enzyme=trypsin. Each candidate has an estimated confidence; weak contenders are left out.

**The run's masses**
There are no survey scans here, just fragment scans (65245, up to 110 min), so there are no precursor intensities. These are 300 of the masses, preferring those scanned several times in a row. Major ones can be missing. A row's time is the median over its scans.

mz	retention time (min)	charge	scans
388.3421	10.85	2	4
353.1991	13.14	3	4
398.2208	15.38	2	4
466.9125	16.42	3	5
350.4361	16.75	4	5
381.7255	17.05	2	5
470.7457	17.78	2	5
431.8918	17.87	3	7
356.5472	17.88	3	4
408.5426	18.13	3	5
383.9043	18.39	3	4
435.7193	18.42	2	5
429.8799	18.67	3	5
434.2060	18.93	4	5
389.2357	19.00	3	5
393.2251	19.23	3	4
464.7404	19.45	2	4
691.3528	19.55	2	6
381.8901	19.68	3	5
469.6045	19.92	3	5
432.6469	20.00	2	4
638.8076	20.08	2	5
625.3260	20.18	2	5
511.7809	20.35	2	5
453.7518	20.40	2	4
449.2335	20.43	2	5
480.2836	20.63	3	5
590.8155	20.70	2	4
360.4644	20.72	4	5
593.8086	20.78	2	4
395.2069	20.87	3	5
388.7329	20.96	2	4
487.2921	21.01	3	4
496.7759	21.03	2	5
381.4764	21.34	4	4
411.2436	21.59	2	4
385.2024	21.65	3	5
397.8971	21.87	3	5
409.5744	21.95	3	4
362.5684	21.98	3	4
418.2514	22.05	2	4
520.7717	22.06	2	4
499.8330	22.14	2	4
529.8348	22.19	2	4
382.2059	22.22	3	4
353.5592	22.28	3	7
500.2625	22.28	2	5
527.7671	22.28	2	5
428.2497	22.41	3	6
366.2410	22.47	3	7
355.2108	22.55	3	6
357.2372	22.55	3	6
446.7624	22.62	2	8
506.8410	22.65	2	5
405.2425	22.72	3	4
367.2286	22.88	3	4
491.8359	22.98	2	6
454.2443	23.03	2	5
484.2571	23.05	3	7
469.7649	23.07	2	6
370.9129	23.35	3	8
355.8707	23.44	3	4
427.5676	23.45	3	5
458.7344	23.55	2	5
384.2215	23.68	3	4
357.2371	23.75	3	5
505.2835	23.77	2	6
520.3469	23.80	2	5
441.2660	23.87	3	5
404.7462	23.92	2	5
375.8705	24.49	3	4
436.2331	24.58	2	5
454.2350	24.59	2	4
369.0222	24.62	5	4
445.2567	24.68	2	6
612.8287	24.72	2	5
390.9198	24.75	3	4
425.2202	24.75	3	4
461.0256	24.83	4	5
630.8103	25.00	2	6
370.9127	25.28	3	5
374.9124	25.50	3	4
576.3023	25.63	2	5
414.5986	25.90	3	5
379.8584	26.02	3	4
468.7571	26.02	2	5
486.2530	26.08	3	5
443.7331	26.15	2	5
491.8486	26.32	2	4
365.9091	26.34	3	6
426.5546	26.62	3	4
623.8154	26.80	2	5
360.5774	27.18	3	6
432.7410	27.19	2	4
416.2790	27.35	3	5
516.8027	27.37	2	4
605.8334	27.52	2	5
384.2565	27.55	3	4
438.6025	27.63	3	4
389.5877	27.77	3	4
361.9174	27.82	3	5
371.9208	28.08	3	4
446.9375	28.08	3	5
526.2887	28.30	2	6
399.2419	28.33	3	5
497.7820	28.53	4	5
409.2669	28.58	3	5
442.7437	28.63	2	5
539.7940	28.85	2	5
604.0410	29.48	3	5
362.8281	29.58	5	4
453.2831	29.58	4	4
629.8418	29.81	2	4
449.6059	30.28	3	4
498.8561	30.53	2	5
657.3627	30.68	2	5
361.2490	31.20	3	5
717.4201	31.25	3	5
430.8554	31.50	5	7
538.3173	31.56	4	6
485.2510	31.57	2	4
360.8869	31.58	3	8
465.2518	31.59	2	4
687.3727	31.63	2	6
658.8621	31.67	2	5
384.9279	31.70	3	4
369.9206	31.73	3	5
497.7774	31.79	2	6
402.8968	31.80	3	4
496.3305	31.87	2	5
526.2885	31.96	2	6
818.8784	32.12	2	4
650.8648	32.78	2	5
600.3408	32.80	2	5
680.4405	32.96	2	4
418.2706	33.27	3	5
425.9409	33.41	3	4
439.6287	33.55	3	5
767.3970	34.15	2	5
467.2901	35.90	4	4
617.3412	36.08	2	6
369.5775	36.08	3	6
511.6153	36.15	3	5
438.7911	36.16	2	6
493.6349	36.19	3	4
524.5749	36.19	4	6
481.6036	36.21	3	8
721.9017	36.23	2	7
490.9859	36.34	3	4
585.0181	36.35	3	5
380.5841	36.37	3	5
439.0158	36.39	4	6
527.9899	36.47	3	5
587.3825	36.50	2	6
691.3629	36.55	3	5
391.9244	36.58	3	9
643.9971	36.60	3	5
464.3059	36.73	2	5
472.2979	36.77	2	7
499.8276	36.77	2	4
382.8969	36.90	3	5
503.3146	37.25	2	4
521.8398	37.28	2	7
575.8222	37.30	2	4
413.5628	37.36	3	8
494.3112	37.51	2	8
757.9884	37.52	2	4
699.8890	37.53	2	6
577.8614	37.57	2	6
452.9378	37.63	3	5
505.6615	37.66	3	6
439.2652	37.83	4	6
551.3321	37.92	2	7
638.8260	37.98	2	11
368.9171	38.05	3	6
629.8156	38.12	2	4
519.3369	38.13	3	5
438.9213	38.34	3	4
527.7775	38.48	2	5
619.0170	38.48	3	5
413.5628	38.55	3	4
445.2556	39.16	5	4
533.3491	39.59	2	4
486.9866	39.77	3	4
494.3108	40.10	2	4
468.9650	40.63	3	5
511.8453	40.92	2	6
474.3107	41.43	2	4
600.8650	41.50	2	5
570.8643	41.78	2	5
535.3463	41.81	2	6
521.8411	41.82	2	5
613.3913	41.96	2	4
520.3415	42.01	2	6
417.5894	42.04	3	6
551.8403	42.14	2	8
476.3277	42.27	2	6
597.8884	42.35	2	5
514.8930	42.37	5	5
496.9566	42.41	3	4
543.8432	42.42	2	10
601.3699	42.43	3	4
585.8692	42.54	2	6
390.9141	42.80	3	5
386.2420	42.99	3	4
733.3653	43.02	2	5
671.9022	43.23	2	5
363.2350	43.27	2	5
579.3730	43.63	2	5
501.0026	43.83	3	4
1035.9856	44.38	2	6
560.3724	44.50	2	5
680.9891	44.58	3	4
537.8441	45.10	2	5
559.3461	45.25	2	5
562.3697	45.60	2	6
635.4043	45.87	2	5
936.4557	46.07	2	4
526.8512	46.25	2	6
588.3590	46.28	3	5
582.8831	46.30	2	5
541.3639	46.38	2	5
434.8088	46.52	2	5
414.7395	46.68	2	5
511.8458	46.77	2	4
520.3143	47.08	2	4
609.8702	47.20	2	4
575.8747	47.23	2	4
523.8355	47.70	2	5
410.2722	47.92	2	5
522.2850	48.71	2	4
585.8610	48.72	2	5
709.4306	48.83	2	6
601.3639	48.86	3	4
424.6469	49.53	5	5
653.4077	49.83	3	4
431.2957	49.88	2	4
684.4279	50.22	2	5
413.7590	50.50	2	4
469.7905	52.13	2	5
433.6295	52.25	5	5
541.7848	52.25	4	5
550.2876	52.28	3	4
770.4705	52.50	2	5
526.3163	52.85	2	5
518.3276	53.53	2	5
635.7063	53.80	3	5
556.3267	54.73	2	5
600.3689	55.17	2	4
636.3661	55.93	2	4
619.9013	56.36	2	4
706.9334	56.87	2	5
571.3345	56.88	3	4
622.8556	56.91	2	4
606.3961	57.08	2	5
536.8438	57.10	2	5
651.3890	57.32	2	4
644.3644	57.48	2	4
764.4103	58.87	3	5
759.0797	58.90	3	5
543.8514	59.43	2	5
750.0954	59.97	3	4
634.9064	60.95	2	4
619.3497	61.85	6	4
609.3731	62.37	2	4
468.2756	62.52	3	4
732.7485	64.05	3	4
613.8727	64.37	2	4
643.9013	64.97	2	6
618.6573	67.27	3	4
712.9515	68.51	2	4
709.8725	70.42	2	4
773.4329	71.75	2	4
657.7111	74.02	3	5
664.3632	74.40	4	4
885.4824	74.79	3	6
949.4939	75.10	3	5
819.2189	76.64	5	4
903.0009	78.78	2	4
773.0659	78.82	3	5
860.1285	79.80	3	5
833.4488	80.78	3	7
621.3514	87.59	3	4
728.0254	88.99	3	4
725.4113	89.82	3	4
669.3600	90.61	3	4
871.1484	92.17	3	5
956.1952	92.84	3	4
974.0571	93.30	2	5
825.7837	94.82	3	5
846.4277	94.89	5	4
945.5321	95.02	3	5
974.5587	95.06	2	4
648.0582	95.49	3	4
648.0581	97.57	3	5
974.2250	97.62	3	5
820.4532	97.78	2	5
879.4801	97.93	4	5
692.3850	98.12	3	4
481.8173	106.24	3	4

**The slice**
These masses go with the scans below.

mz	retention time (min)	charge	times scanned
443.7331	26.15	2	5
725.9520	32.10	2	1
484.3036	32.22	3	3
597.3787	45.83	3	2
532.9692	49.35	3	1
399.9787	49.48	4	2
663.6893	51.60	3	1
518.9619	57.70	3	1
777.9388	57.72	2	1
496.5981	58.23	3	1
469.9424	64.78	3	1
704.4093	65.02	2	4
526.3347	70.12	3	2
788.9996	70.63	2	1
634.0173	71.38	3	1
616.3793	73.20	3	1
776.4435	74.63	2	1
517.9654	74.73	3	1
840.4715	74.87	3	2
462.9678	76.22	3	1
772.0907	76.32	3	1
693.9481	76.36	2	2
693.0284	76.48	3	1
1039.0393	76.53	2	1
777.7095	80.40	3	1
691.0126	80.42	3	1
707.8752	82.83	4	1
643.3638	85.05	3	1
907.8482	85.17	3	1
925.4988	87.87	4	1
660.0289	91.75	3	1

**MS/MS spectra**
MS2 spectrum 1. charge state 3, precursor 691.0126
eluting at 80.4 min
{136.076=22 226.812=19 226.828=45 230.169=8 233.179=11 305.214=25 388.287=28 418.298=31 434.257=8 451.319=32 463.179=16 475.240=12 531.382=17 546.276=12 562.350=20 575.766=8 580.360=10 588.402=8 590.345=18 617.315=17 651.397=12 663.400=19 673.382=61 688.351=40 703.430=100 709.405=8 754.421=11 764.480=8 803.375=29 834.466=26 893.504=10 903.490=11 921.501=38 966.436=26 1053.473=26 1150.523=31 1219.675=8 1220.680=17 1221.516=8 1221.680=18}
Annotation: 136.076 [immonium Y], 305.214 [whole tag], 418.298 [b1], 463.179 [int. PSYD], 475.240 [y3], 531.382 [b2], 546.276 [y4], 575.766 [y10(2+)], 588.402 [b3], 617.315 [y5], 688.351 [y6], 703.430 [b4], 803.375 [y7], 834.466 [b5], 893.504 [a6], 903.490 [b6-H2O], 921.501 [b6], 966.436 [y8], 1053.473 [y9], 1150.523 [y10]
Peptide: [TMTpro]-LLGDMSPSYDAAAWNR
Confidence: very strong

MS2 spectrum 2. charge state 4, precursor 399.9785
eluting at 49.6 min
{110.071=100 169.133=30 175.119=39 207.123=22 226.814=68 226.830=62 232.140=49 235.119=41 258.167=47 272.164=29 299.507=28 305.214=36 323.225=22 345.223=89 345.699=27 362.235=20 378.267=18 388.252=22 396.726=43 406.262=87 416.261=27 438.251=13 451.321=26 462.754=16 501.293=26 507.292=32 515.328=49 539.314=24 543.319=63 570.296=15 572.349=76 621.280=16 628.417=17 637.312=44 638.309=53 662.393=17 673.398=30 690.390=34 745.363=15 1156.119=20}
Annotation: 110.071 [immonium H], 175.119 [y1], 207.123 [int. PH-CO], 232.140 [y2], 235.119 [int. PH], 258.167 [y5(2+)], 272.164 [b2(2+)], 305.214 [whole tag], 345.223 [y3], 345.699 [b3(2+)], 378.267 [a1], 396.726 [y8-H2O(2+)], 406.262 [b1], 462.754 [b5(2+)], 515.328 [y5], 543.319 [b2], 570.296 [b8(2+)], 572.349 [y6], 662.393 [a3], 673.398 [y7], 690.390 [b3]
Peptide: [TMTpro]-THFPHTGGLLGR
Confidence: very strong

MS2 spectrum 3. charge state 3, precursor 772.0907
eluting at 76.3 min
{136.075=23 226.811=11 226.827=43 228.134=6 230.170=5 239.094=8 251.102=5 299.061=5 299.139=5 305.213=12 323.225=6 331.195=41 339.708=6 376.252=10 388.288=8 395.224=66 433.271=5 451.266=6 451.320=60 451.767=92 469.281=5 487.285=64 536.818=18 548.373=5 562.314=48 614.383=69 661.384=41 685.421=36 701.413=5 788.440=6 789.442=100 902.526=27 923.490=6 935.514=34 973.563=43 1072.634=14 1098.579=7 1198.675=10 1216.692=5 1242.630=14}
Annotation: 136.075 [immonium Y], 228.134 [int. VQ], 251.102 [int. SY], 305.213 [whole tag], 376.252 [b1], 433.271 [b2], 451.320 [y1], 562.314 [b3], 614.383 [y2], 661.384 [b4], 685.421 [y3], 789.442 [b5], 902.526 [b6], 935.514 [y5], 973.563 [b7], 1072.634 [b8], 1098.579 [y6], 1198.675 [b10-H2O], 1216.692 [b10], 1242.630 [y8]
Peptide: [TMTpro]-AGEVQLAVGSYYSAYK[TMTpro]
Confidence: very strong

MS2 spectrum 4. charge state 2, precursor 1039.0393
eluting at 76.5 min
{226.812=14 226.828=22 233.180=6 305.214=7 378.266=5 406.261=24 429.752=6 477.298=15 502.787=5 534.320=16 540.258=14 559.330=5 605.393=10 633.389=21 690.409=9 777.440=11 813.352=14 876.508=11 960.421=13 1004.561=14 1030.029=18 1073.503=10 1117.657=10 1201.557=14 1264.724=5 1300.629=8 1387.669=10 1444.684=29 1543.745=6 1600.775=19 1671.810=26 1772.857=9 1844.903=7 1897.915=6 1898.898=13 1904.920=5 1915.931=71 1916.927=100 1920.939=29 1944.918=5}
Annotation: 305.214 [whole tag], 378.266 [a1], 406.261 [b1], 477.298 [b2], 534.320 [b3], 540.258 [y4], 605.393 [a4], 633.389 [b4], 690.409 [b5], 777.440 [b6], 813.352 [y7], 876.508 [b7], 960.421 [y8], 1004.561 [b8], 1030.029 [parent-H2O(2+)], 1073.503 [y9], 1117.657 [b9], 1201.557 [y10], 1264.724 [b10], 1300.629 [y11], 1387.669 [y12], 1444.684 [y13], 1543.745 [y14], 1600.775 [y15], 1671.810 [y16]
Peptide: [TMTpro]-TAGVGSVQLFGSEYAMR
Confidence: very strong

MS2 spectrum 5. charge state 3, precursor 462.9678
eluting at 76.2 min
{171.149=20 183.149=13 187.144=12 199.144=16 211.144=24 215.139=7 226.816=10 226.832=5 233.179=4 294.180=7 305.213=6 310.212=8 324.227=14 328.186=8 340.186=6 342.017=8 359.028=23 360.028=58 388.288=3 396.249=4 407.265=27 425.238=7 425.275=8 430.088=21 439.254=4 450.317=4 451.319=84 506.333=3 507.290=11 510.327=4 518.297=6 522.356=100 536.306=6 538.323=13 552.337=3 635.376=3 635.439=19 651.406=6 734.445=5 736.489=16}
Annotation: 171.149 [a2], 183.149 [int. PL-CO], 187.144 [int. IT-CO], 199.144 [b2], 211.144 [int. PL], 215.139 [int. IT], 305.213 [whole tag], 324.227 [int. PLI], 328.186 [b3], 340.186 [int. EPL], 425.238 [b4], 425.275 [int. PLIT], 439.254 [int. VEPL], 451.319 [y1], 510.327 [a5], 522.356 [y2], 538.323 [b5], 635.439 [y3], 651.406 [b6], 734.445 [b7-H2O], 736.489 [y4]
Peptide: VVEPLITLAK[TMTpro]
Confidence: very strong

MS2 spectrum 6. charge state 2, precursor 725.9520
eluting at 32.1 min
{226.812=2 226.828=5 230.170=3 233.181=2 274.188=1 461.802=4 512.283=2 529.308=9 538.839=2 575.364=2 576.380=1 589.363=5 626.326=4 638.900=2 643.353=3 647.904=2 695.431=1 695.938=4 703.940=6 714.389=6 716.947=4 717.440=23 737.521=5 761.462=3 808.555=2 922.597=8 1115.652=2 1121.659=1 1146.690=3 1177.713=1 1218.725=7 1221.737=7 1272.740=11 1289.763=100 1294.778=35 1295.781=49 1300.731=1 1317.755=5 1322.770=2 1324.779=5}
Annotation: 274.188 [y2], 512.283 [y5-NH3], 529.308 [y5], 538.839 [b5(2+)], 589.363 [b6(2+)], 626.326 [y6-NH3], 638.900 [b7(2+)], 643.353 [y6], 714.389 [y7], 716.947 [parent-H2O(2+)], 717.440 [parent-NH3(2+)], 737.521 [b1], 808.555 [b2], 922.597 [b3], 1177.713 [b6]
Peptide: [TMTpro]-K[TMTpro]ANPGTVR
Confidence: very strong

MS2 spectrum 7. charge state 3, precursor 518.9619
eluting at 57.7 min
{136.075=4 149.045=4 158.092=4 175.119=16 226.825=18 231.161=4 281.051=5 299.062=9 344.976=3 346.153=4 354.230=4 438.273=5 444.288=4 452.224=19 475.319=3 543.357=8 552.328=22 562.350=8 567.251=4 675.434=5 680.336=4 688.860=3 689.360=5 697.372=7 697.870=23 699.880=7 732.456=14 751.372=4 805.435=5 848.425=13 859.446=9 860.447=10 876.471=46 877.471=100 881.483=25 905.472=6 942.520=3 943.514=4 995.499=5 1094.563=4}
Annotation: 136.075 [immonium Y], 158.092 [y1-NH3], 175.119 [y1], 231.161 [b1(2+)], 354.230 [b3(2+)], 438.273 [b5(2+)], 452.224 [y3], 543.357 [b2-NH3], 552.328 [b7(2+)], 567.251 [y4], 680.336 [y5], 751.372 [y6], 848.425 [y7], 995.499 [y8], 1094.563 [y9]
Peptide: [TMTpro]-RVFPAIDYNR
Confidence: very strong

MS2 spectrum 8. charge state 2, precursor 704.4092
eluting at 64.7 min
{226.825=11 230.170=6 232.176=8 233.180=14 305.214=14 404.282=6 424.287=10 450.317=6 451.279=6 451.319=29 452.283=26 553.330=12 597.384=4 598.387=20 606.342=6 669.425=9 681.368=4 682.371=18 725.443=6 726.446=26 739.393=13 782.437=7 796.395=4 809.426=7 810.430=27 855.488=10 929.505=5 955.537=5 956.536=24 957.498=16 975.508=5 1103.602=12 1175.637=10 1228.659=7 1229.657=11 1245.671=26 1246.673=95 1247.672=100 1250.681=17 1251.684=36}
Annotation: 305.214 [whole tag], 424.287 [a1], 451.319 [y1], 452.283 [b1], 553.330 [b2], 598.387 [y2], 669.425 [y3], 682.371 [b3], 726.446 [y4], 739.393 [b4], 782.437 [a5], 810.430 [b5], 855.488 [y5], 929.505 [a6], 956.536 [y6], 957.498 [b6]
Peptide: [TMTpro]-FTEGAFK[TMTpro]
Confidence: very strong

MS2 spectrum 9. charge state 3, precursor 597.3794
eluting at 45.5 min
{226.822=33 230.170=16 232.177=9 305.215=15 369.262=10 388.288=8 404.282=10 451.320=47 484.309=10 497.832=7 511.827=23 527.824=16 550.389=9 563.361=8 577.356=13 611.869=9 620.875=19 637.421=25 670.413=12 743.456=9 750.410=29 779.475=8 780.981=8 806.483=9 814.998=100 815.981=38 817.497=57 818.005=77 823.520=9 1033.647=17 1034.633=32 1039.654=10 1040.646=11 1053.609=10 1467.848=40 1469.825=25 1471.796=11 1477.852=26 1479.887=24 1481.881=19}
Annotation: 305.215 [whole tag], 369.262 [b1(2+)], 451.320 [y1], 484.309 [b3(2+)], 527.824 [b4(2+)], 550.389 [y2], 577.356 [b5(2+)], 611.869 [b6-H2O(2+)], 620.875 [b6(2+)], 637.421 [y3], 670.413 [b7(2+)], 823.520 [y5], 1053.609 [y7]
Peptide: [TMTpro]-K[TMTpro]TESVSVK[TMTpro]
Confidence: very strong

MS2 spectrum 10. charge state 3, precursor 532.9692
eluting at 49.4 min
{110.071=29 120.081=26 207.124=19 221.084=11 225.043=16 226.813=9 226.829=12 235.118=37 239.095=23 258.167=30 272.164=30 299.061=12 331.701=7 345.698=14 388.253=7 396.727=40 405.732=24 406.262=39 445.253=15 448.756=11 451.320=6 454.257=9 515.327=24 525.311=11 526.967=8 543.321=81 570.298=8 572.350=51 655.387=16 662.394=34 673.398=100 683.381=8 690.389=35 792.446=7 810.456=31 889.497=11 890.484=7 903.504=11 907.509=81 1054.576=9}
The same neutral mass as scan 2, in a different charge state and at about the same time. Shared peaks include scan 2's b2(2+), b3, b3(2+), b8(2+), y5, y5(2+), y6 and y7.
Annotation: 110.071 [immonium H], 120.081 [immonium F], 207.124 [int. PH-CO], 235.118 [int. PH], 258.167 [y5(2+)], 272.164 [b2(2+)], 345.698 [b3(2+)], 396.727 [y8-H2O(2+)], 405.732 [y8(2+)], 406.262 [b1], 445.253 [y9-H2O(2+)], 454.257 [y9(2+)], 515.327 [y5], 525.311 [b2-H2O], 526.967 [parent-H2O(3+)], 543.321 [b2], 570.298 [b8(2+)], 572.350 [y6], 655.387 [y7-H2O], 662.394 [a3], 673.398 [y7], 683.381 [b10(2+)], 690.389 [b3], 792.446 [y8-H2O], 810.456 [y8], 889.497 [y9-H2O], 890.484 [y9-NH3], 907.509 [y9], 1054.576 [y10]
Peptide: [TMTpro]-THFPHTGGLLGR
Confidence: very strong

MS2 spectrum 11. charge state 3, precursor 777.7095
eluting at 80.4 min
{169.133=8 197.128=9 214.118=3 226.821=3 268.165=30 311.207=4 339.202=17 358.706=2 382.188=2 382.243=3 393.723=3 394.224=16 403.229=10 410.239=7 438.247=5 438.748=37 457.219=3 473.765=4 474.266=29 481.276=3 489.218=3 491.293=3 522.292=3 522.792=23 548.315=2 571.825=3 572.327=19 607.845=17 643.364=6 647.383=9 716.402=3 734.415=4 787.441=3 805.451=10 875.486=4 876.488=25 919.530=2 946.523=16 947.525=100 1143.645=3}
Annotation: 489.218 [b6(2+)]
Peptide: [TMTpro]-DM[Oxidation]SHADWTYFNQLLNR
Confidence: weak

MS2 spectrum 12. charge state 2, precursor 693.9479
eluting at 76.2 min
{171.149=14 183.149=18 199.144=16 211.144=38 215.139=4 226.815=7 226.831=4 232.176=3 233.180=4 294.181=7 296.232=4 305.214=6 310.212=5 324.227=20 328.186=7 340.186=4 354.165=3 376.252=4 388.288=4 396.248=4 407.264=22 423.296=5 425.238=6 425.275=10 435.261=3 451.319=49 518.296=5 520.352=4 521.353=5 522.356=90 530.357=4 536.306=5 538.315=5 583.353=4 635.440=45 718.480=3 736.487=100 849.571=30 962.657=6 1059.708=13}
Same neutral mass as scan 5, in a different charge state and at about the same time. Recurring here: scan 5's b2, b3, b4, y1, y2, y3 and y4.
Annotation: 171.149 [a2], 183.149 [int. PL-CO], 199.144 [b2], 211.144 [int. PL], 215.139 [int. IT], 305.214 [whole tag], 324.227 [int. PLI], 328.186 [b3], 340.186 [int. EPL], 425.238 [b4], 425.275 [int. PLIT], 451.319 [y1], 521.353 [y7-H2O(2+)], 522.356 [y2], 530.357 [y7(2+)], 635.440 [y3], 718.480 [y4-H2O], 736.487 [y4], 849.571 [y5], 962.657 [y6], 1059.708 [y7]
Peptide: VVEPLITLAK[TMTpro]
Confidence: very strong

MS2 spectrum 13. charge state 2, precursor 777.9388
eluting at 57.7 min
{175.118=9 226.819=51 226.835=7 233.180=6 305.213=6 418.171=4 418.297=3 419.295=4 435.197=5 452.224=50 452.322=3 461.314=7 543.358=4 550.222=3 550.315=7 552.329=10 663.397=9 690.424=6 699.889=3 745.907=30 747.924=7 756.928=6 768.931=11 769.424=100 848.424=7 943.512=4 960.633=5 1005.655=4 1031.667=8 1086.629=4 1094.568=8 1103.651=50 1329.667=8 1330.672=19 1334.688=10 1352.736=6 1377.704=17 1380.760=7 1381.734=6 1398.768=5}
Same neutral mass as scan 7, in a different charge state and at about the same time. Recurring here: that scan's b7(2+), y1, y3, y7 and y9.
Annotation: 175.118 [y1], 305.213 [whole tag], 435.197 [y3-NH3], 452.224 [y3], 461.314 [b1], 543.358 [b2-NH3], 550.222 [y4-NH3], 552.329 [b7(2+)], 690.424 [b3-NH3], 768.931 [parent-H2O(2+)], 769.424 [parent-NH3(2+)], 848.424 [y7], 1086.629 [b7-NH3], 1094.568 [y9], 1103.651 [b7], 1380.760 [b9]
Peptide: [TMTpro]-RVFPAIDYNR
Confidence: strong

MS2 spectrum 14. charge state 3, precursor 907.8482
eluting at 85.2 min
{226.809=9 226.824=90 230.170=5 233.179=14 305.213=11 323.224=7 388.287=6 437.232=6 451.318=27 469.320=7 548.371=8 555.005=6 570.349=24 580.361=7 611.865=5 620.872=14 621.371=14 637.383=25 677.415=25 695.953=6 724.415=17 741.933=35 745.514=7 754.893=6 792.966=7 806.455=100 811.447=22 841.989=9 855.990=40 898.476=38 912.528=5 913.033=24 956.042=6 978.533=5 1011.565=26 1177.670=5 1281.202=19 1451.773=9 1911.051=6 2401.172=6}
Annotation: 305.213 [whole tag], 451.318 [y1], 469.320 [b3(2+)], 570.349 [b5(2+)], 580.361 [y2], 611.865 [b6-H2O(2+)], 620.872 [b6(2+)], 621.371 [b6(2+) isotope], 637.383 [y3], 677.415 [b7(2+)], 724.415 [y4], 741.933 [b8(2+)], 806.455 [b9(2+)], 811.447 [y5], 855.990 [b10(2+)], 898.476 [y6], 912.528 [b11(2+)], 956.042 [b12(2+)], 1011.565 [y7]
Peptide: [TMTpro]-K[TMTpro]SLSDTLEEVLSSSGEK[TMTpro]
Confidence: very strong

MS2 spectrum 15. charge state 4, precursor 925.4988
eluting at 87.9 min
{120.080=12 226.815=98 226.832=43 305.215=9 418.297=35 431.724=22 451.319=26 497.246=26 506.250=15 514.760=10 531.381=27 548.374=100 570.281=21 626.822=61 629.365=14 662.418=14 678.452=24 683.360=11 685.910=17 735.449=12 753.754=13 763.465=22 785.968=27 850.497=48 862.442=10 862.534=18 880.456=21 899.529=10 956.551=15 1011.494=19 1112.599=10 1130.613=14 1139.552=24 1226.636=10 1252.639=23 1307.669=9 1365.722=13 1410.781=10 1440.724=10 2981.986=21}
Annotation: 120.080 [immonium F], 305.215 [whole tag], 418.297 [b1], 451.319 [y1], 531.381 [b2], 629.365 [y6(2+)], 678.452 [b3], 685.910 [y7(2+)], 735.449 [y8(2+)], 753.754 [y15(3+)], 785.968 [y9(2+)], 850.497 [b5], 899.529 [y11(2+)], 956.551 [y12(2+)], 1112.599 [b7], 1226.636 [b8], 1440.724 [b10]
Peptide: [TMTpro]-ILFGDFN[Deamidated]NVDPSYNNLTVLDDSGK[TMTpro]K[TMTpro]
Confidence: strong
Lower-ranked matches: [TMTpro]-ILFGDFNN[Deamidated]VDPSYNNLTVLDDSGK[TMTpro]K[TMTpro] (very weak)
Positional isomers that this scan does not fully resolve.

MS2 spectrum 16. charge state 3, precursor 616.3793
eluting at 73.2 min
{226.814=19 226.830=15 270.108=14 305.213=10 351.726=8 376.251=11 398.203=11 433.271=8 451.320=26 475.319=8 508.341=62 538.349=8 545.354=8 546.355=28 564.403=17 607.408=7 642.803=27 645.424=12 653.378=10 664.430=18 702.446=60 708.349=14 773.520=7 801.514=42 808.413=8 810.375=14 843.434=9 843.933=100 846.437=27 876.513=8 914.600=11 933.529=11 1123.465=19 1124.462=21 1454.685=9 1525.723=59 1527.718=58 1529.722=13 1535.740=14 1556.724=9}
Annotation: 270.108 [int. GPN[Deamidated]], 305.213 [whole tag], 433.271 [b2], 451.320 [y1], 508.341 [y2], 546.355 [b3], 607.408 [y3], 645.424 [b4], 664.430 [y4], 702.446 [b5], 773.520 [a6], 801.514 [b6], 876.513 [y6], 914.600 [b7], 933.529 [y7]
Peptide: [TMTpro]-GAIVGVIGPN[Deamidated]GVGK[TMTpro]
Confidence: very strong

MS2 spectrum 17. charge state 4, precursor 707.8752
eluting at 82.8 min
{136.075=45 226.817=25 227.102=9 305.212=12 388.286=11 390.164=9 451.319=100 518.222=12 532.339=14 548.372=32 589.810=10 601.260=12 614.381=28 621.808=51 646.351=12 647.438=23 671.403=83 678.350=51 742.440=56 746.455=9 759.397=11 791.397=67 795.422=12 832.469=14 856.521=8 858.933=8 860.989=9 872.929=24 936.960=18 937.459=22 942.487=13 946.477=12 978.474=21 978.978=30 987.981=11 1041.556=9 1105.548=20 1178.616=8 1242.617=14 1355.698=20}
Annotation: 136.075 [immonium Y], 227.102 [int. PE], 305.212 [whole tag], 390.164 [int. PEY], 451.319 [y1], 518.222 [int. PEYQ], 614.381 [y2], 621.808 [b7(2+)], 671.403 [y3], 678.350 [b8(2+)], 742.440 [y4], 791.397 [b10(2+)], 795.422 [b4], 872.929 [b11(2+)], 936.960 [b12(2+)], 937.459 [b12(2+) isotope], 942.487 [b5], 978.474 [b13-H2O(2+)], 978.978 [b13-NH3(2+)], 1041.556 [b6-CH4SO], 1105.548 [b6], 1178.616 [b7-CH4SO], 1242.617 [b7], 1355.698 [b8]
Peptide: [TMTpro]-M[Oxidation]LTEFYHLPEYQTLAGYK[TMTpro]
Confidence: very strong

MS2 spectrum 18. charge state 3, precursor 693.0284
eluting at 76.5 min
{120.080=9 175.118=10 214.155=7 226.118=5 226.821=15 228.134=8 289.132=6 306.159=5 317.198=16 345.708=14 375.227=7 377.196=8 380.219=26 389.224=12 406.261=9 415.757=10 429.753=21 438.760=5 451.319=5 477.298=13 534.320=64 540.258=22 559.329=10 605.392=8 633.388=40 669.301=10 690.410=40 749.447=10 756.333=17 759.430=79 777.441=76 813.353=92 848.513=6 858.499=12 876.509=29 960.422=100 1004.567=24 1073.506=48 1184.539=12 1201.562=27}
The same neutral mass as scan 4, in a different charge state and at about the same time. The peaks in common include that scan's b6, b7, b8, y4, y7, y8, y9 and y10.
Annotation: 120.080 [immonium F], 175.118 [y1], 228.134 [int. VQ], 289.132 [y2-NH3], 306.159 [y2], 377.196 [y3], 406.261 [b1], 477.298 [b2], 534.320 [b3], 540.258 [y4], 605.392 [a4], 633.388 [b4], 669.301 [y5], 690.410 [b5], 749.447 [a6], 756.333 [y6], 759.430 [b6-H2O], 777.441 [b6], 813.353 [y7], 848.513 [a7], 858.499 [b7-H2O], 876.509 [b7], 960.422 [y8], 1004.567 [b8], 1073.506 [y9], 1184.539 [y10-NH3], 1201.562 [y10]
Peptide: [TMTpro]-TAGVGSVQLFGSEYAMR
Confidence: very strong

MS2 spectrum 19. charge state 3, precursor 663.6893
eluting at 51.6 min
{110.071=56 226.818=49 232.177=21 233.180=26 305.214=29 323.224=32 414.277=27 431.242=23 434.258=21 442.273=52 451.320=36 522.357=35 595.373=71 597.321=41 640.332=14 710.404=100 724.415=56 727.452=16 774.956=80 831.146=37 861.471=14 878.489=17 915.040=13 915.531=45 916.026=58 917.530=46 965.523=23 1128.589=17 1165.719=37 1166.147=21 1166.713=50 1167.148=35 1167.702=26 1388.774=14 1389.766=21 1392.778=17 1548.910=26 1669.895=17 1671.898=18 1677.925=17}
Annotation: 110.071 [immonium H], 305.214 [whole tag], 431.242 [y5(2+)], 434.258 [b1], 451.320 [y1], 595.373 [y3], 597.321 [b2], 640.332 [y9(2+)], 710.404 [b3], 724.415 [y4], 861.471 [y5], 878.489 [b5], 965.523 [b6], 1128.589 [b7]
Peptide: [TMTpro]-EYLPASYHEGSK[TMTpro]
Confidence: very strong

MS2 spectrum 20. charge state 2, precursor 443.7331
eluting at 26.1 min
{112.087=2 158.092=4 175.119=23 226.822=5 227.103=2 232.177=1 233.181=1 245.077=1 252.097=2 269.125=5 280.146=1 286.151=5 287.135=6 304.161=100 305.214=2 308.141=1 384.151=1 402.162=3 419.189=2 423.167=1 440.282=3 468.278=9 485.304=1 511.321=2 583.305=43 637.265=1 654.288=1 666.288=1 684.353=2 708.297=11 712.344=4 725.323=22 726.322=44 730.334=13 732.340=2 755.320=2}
Annotation: no assignments
Peptide: not identified

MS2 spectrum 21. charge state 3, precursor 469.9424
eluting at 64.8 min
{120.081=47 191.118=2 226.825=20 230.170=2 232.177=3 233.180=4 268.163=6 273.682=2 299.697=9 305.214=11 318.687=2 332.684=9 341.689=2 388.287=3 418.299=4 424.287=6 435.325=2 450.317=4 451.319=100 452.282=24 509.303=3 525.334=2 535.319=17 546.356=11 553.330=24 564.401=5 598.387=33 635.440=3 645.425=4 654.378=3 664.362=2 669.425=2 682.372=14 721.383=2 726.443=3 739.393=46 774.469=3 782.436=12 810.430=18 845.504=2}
Same neutral mass as scan 8, at another charge and at about the same time. Shared peaks include scan 8's b2, b3, b4, b5, y1, y2, y3 and y4.
Annotation: 120.081 [immonium F], 299.697 [y2(2+)], 305.214 [whole tag], 424.287 [a1], 451.319 [y1], 452.282 [b1], 525.334 [a2], 535.319 [b2-H2O], 553.330 [b2], 598.387 [y2], 654.378 [a3], 664.362 [b3-H2O], 669.425 [y3], 682.372 [b3], 721.383 [b4-H2O], 726.443 [y4], 739.393 [b4], 782.436 [a5], 810.430 [b5]
Peptide: [TMTpro]-FTEGAFK[TMTpro]
Confidence: very strong

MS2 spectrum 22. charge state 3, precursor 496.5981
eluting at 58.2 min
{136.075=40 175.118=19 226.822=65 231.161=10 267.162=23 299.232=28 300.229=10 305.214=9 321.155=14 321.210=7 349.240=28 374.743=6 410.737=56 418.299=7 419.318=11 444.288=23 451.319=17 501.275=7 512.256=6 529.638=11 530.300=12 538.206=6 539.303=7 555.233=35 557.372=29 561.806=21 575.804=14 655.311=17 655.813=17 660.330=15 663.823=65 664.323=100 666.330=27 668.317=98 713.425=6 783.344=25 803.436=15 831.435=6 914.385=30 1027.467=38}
Annotation: 136.075 [immonium Y], 175.118 [y1], 231.161 [b1(2+)], 305.214 [whole tag], 321.155 [y2-NH3], 410.737 [b4(2+)], 538.206 [y4-NH3], 555.233 [y4], 557.372 [b2-NH3], 575.804 [b7(2+)], 668.317 [y5], 783.344 [y6], 803.436 [b4-NH3], 914.385 [y7], 1027.467 [y8]
Peptide: [TMTpro]-RLMDLGC[Carbamidomethyl]YR
Confidence: very strong

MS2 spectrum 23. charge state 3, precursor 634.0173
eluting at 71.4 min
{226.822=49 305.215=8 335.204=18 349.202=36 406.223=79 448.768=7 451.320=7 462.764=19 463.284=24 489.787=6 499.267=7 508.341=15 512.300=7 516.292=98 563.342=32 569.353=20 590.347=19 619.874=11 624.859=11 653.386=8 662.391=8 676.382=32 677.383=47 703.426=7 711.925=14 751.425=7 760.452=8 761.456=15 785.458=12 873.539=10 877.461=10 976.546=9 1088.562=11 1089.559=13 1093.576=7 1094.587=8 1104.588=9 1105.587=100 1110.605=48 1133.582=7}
Annotation: 305.215 [whole tag], 349.202 [b4(2+)], 406.223 [b5(2+)], 462.764 [b6(2+)], 463.284 [b2], 499.267 [y4-NH3], 512.300 [b7(2+)], 516.292 [y4], 877.461 [y7]
Peptide: [TMTpro]-GTPHNIVFVDPPFR
Confidence: strong
Apparently also in the isolation window: [TMTpro]-GIDLGLMSR, 2+, precursor 633.36. Ions: 590.347 [b3], 676.382 [y6], 760.452 [b5], 873.539 [b6]

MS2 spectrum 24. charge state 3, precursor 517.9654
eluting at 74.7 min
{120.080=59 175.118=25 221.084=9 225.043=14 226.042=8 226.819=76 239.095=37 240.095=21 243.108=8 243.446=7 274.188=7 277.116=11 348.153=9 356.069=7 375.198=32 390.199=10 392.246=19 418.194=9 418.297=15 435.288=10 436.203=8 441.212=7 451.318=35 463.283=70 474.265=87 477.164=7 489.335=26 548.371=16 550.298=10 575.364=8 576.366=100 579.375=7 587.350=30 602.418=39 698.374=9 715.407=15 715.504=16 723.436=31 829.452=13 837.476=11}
Annotation: 120.080 [immonium F], 175.118 [y1], 243.108 [int. NQ], 375.198 [y3], 392.246 [b1], 435.288 [a2], 463.283 [b2], 474.265 [y4], 548.371 [a3], 576.366 [b3], 587.350 [y5], 715.407 [y6], 723.436 [b4], 829.452 [y7], 837.476 [b5]
Peptide: [TMTpro]-SALFNQIVAER
Confidence: very strong

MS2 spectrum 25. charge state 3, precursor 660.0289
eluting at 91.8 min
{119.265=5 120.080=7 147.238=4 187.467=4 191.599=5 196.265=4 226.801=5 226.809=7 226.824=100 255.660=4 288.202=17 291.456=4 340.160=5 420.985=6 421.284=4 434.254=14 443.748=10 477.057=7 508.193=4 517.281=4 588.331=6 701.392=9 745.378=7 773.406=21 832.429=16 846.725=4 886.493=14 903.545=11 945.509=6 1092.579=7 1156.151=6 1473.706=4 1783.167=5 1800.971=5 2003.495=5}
Annotation: 120.080 [immonium F], 288.202 [y2], 340.160 [int. PGAN], 434.254 [b1], 588.331 [b3], 701.392 [y6], 773.406 [b5], 832.429 [y7], 886.493 [b6], 945.509 [y8], 1092.579 [y9]
Peptide: [TMTpro]-EPGANLFLMAVQDIR
Confidence: very strong

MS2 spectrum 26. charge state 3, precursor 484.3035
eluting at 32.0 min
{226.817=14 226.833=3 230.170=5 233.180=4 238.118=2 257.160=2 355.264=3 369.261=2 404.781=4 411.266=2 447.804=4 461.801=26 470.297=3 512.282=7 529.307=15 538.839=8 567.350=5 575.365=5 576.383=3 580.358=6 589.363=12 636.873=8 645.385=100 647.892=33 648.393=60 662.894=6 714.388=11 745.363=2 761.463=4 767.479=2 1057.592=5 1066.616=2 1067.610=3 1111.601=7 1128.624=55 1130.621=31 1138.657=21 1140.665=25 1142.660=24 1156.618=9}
The same neutral mass as scan 6, at another charge and at about the same time. Shared peaks include that scan's b5(2+), b6(2+), y5 and y7.
Annotation: 257.160 [y2-NH3], 369.261 [b1(2+)], 404.781 [b2(2+)], 461.801 [b3(2+)], 512.282 [y5-NH3], 529.307 [y5], 538.839 [b5(2+)], 580.358 [b6-H2O(2+)], 589.363 [b6(2+)], 714.388 [y7]
Peptide: [TMTpro]-K[TMTpro]ANPGTVR
Confidence: very strong

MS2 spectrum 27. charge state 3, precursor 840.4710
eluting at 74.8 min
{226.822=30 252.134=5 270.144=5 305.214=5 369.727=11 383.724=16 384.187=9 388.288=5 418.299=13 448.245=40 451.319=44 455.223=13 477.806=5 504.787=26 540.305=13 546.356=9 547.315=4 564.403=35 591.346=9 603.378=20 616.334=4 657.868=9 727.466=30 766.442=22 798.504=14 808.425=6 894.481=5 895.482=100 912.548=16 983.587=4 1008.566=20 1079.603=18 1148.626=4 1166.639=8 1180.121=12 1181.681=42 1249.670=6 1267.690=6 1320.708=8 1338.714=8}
Annotation: 252.134 [int. TAP-H2O], 270.144 [int. TAP], 305.214 [whole tag], 384.187 [int. PTAN], 418.299 [b1], 451.319 [y1], 455.223 [int. PTANA], 546.356 [b2], 564.403 [y2], 591.346 [y8(2+)], 603.378 [b3], 727.466 [y3], 766.442 [b4], 798.504 [y4], 895.482 [b5], 912.548 [y5], 983.587 [y6], 1008.566 [b6], 1079.603 [b7], 1148.626 [b8-H2O], 1166.639 [b8], 1181.681 [y8], 1249.670 [b9-H2O], 1267.690 [b9], 1320.708 [b10-H2O], 1338.714 [b10]
Peptide: [TMTpro]-IQGYEIASTAPTANAYLK[TMTpro]
Confidence: very strong

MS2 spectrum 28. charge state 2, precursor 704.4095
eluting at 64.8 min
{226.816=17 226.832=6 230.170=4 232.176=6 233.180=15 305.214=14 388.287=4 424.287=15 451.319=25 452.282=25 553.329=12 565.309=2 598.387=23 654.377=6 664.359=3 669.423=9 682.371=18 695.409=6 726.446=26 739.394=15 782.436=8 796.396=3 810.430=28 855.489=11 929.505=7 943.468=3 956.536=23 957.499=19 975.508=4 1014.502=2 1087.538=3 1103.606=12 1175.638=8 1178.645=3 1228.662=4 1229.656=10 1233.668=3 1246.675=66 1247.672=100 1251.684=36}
Same precursor as scan 8 and at about the same time. The peaks in common include scan 8's b5, b6, y1, y2, y3, y4, y5 and y6.
Annotation: 305.214 [whole tag], 424.287 [a1], 451.319 [y1], 452.282 [b1], 553.329 [b2], 598.387 [y2], 654.377 [a3], 664.359 [b3-H2O], 669.423 [y3], 682.371 [b3], 695.409 [parent-H2O(2+)], 726.446 [y4], 739.394 [b4], 782.436 [a5], 810.430 [b5], 855.489 [y5], 929.505 [a6], 956.536 [y6], 957.499 [b6]
Peptide: [TMTpro]-FTEGAFK[TMTpro]
Confidence: very strong

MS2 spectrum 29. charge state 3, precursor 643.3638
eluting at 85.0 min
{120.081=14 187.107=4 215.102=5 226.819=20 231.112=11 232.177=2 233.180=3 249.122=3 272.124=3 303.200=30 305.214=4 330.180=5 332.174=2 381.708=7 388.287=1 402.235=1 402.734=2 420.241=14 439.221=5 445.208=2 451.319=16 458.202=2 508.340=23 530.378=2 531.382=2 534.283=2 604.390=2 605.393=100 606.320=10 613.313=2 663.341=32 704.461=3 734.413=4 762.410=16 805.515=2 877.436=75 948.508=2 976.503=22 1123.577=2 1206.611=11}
Annotation: 120.081 [immonium F], 187.107 [int. VD-CO], 215.102 [int. VD], 231.112 [int. FT-H2O], 249.122 [int. FT], 272.124 [int. GVD], 303.200 [y3(2+)], 305.214 [whole tag], 420.241 [b1], 451.319 [y1], 458.202 [int. WGVD], 508.340 [y2], 605.393 [y3], 606.320 [b2], 663.341 [b3], 704.461 [y4], 734.413 [a4], 762.410 [b4], 805.515 [y5], 877.436 [b5], 948.508 [a6], 976.503 [b6], 1123.577 [b7], 1206.611 [b8-H2O]
Peptide: [TMTpro]-DWGVDVFTVPGK[TMTpro]
Confidence: very strong

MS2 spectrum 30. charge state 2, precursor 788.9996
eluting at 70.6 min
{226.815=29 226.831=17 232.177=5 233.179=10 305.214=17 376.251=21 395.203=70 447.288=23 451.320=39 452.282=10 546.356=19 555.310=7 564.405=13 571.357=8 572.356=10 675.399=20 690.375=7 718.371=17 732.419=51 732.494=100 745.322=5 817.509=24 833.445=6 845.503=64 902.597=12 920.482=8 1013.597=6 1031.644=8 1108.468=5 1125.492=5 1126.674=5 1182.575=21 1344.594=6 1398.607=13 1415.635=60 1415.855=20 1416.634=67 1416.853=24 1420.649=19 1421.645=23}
Annotation: 305.214 [whole tag], 376.251 [b1], 447.288 [b2], 451.320 [y1], 546.356 [b3], 564.405 [y2], 675.399 [b4], 732.419 [b5], 732.494 [y4], 817.509 [a6], 845.503 [b6], 902.597 [y6], 1013.597 [b8], 1031.644 [y7], 1126.674 [b9]
Peptide: [TMTpro]-AAVEGIPALK[TMTpro]
Confidence: very strong

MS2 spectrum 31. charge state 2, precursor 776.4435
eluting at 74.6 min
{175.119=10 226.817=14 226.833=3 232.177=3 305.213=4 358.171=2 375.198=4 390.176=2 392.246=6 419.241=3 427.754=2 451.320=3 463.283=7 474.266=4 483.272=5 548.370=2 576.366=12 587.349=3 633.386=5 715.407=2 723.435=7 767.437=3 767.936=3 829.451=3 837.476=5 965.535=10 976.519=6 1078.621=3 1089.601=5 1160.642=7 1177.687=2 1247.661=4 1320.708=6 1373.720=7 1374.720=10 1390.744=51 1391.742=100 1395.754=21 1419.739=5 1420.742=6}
Same neutral mass as scan 24, in a different charge state and at about the same time. Recurring here: scan 24's b4, b5, y1, y3, y4, y5, y6 and y7.
Annotation: 175.119 [y1], 305.213 [whole tag], 358.171 [y3-NH3], 375.198 [y3], 390.176 [int. FNQ], 392.246 [b1], 463.283 [b2], 474.266 [y4], 548.370 [a3], 576.366 [b3], 587.349 [y5], 715.407 [y6], 723.435 [b4], 767.437 [parent-H2O(2+)], 767.936 [parent-NH3(2+)], 829.451 [y7], 837.476 [b5], 965.535 [b6], 976.519 [y8], 1078.621 [b7], 1089.601 [y9], 1160.642 [y10], 1177.687 [b8]
Peptide: [TMTpro]-SALFNQIVAER
Confidence: very strong

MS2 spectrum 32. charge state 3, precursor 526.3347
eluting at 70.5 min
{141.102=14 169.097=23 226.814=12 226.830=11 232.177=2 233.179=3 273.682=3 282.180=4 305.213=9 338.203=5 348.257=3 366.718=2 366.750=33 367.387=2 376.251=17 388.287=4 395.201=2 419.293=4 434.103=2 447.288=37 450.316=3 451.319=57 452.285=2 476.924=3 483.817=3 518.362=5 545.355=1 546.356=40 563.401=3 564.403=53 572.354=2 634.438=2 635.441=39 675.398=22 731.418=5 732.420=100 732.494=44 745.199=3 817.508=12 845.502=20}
The same neutral mass as scan 30, at another charge and at about the same time. The peaks in common include scan 30's b2, b3, b4, b5, b6, y1, y2 and y4.
Annotation: 141.102 [int. PA-CO], 169.097 [int. PA], 282.180 [int. IPA], 305.213 [whole tag], 348.257 [a1], 366.750 [y4(2+)], 376.251 [b1], 419.293 [a2], 447.288 [b2], 451.319 [y1], 518.362 [a3], 546.356 [b3], 564.403 [y2], 635.441 [y3], 675.398 [b4], 732.420 [b5], 732.494 [y4], 817.508 [a6], 845.502 [b6]
Peptide: [TMTpro]-AAVEGIPALK[TMTpro]
Confidence: very strong

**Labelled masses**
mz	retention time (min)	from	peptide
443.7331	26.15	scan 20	no label
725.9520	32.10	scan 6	[TMTpro]-K[TMTpro]ANPGTVR
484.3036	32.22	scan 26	[TMTpro]-K[TMTpro]ANPGTVR
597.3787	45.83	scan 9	[TMTpro]-K[TMTpro]TESVSVK[TMTpro]
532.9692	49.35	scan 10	[TMTpro]-THFPHTGGLLGR
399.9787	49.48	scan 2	[TMTpro]-THFPHTGGLLGR
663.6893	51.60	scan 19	[TMTpro]-EYLPASYHEGSK[TMTpro]
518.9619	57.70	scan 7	[TMTpro]-RVFPAIDYNR
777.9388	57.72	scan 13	[TMTpro]-RVFPAIDYNR
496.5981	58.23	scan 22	[TMTpro]-RLMDLGC[Carbamidomethyl]YR
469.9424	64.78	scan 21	[TMTpro]-FTEGAFK[TMTpro]
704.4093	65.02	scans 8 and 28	[TMTpro]-FTEGAFK[TMTpro]
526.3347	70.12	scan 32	[TMTpro]-AAVEGIPALK[TMTpro]
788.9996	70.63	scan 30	[TMTpro]-AAVEGIPALK[TMTpro]
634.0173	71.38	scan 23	[TMTpro]-GTPHNIVFVDPPFR
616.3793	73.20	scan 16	[TMTpro]-GAIVGVIGPN[Deamidated]GVGK[TMTpro]
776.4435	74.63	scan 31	[TMTpro]-SALFNQIVAER
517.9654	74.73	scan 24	[TMTpro]-SALFNQIVAER
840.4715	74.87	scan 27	[TMTpro]-IQGYEIASTAPTANAYLK[TMTpro]
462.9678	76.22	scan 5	VVEPLITLAK[TMTpro]
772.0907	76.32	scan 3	[TMTpro]-AGEVQLAVGSYYSAYK[TMTpro]
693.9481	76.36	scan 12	VVEPLITLAK[TMTpro]
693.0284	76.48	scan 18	[TMTpro]-TAGVGSVQLFGSEYAMR
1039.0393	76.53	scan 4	[TMTpro]-TAGVGSVQLFGSEYAMR
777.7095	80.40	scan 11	[TMTpro]-DM[Oxidation]SHADWTYFNQLLNR (uncertain)
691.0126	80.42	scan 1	[TMTpro]-LLGDMSPSYDAAAWNR
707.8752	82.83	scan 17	[TMTpro]-M[Oxidation]LTEFYHLPEYQTLAGYK[TMTpro]
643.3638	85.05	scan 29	[TMTpro]-DWGVDVFTVPGK[TMTpro]
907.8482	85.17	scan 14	[TMTpro]-K[TMTpro]SLSDTLEEVLSSSGEK[TMTpro]
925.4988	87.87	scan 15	[TMTpro]-ILFGDFN[Deamidated]NVDPSYNNLTVLDDSGK[TMTpro]K[TMTpro] (site uncertain)
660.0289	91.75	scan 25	[TMTpro]-EPGANLFLMAVQDIR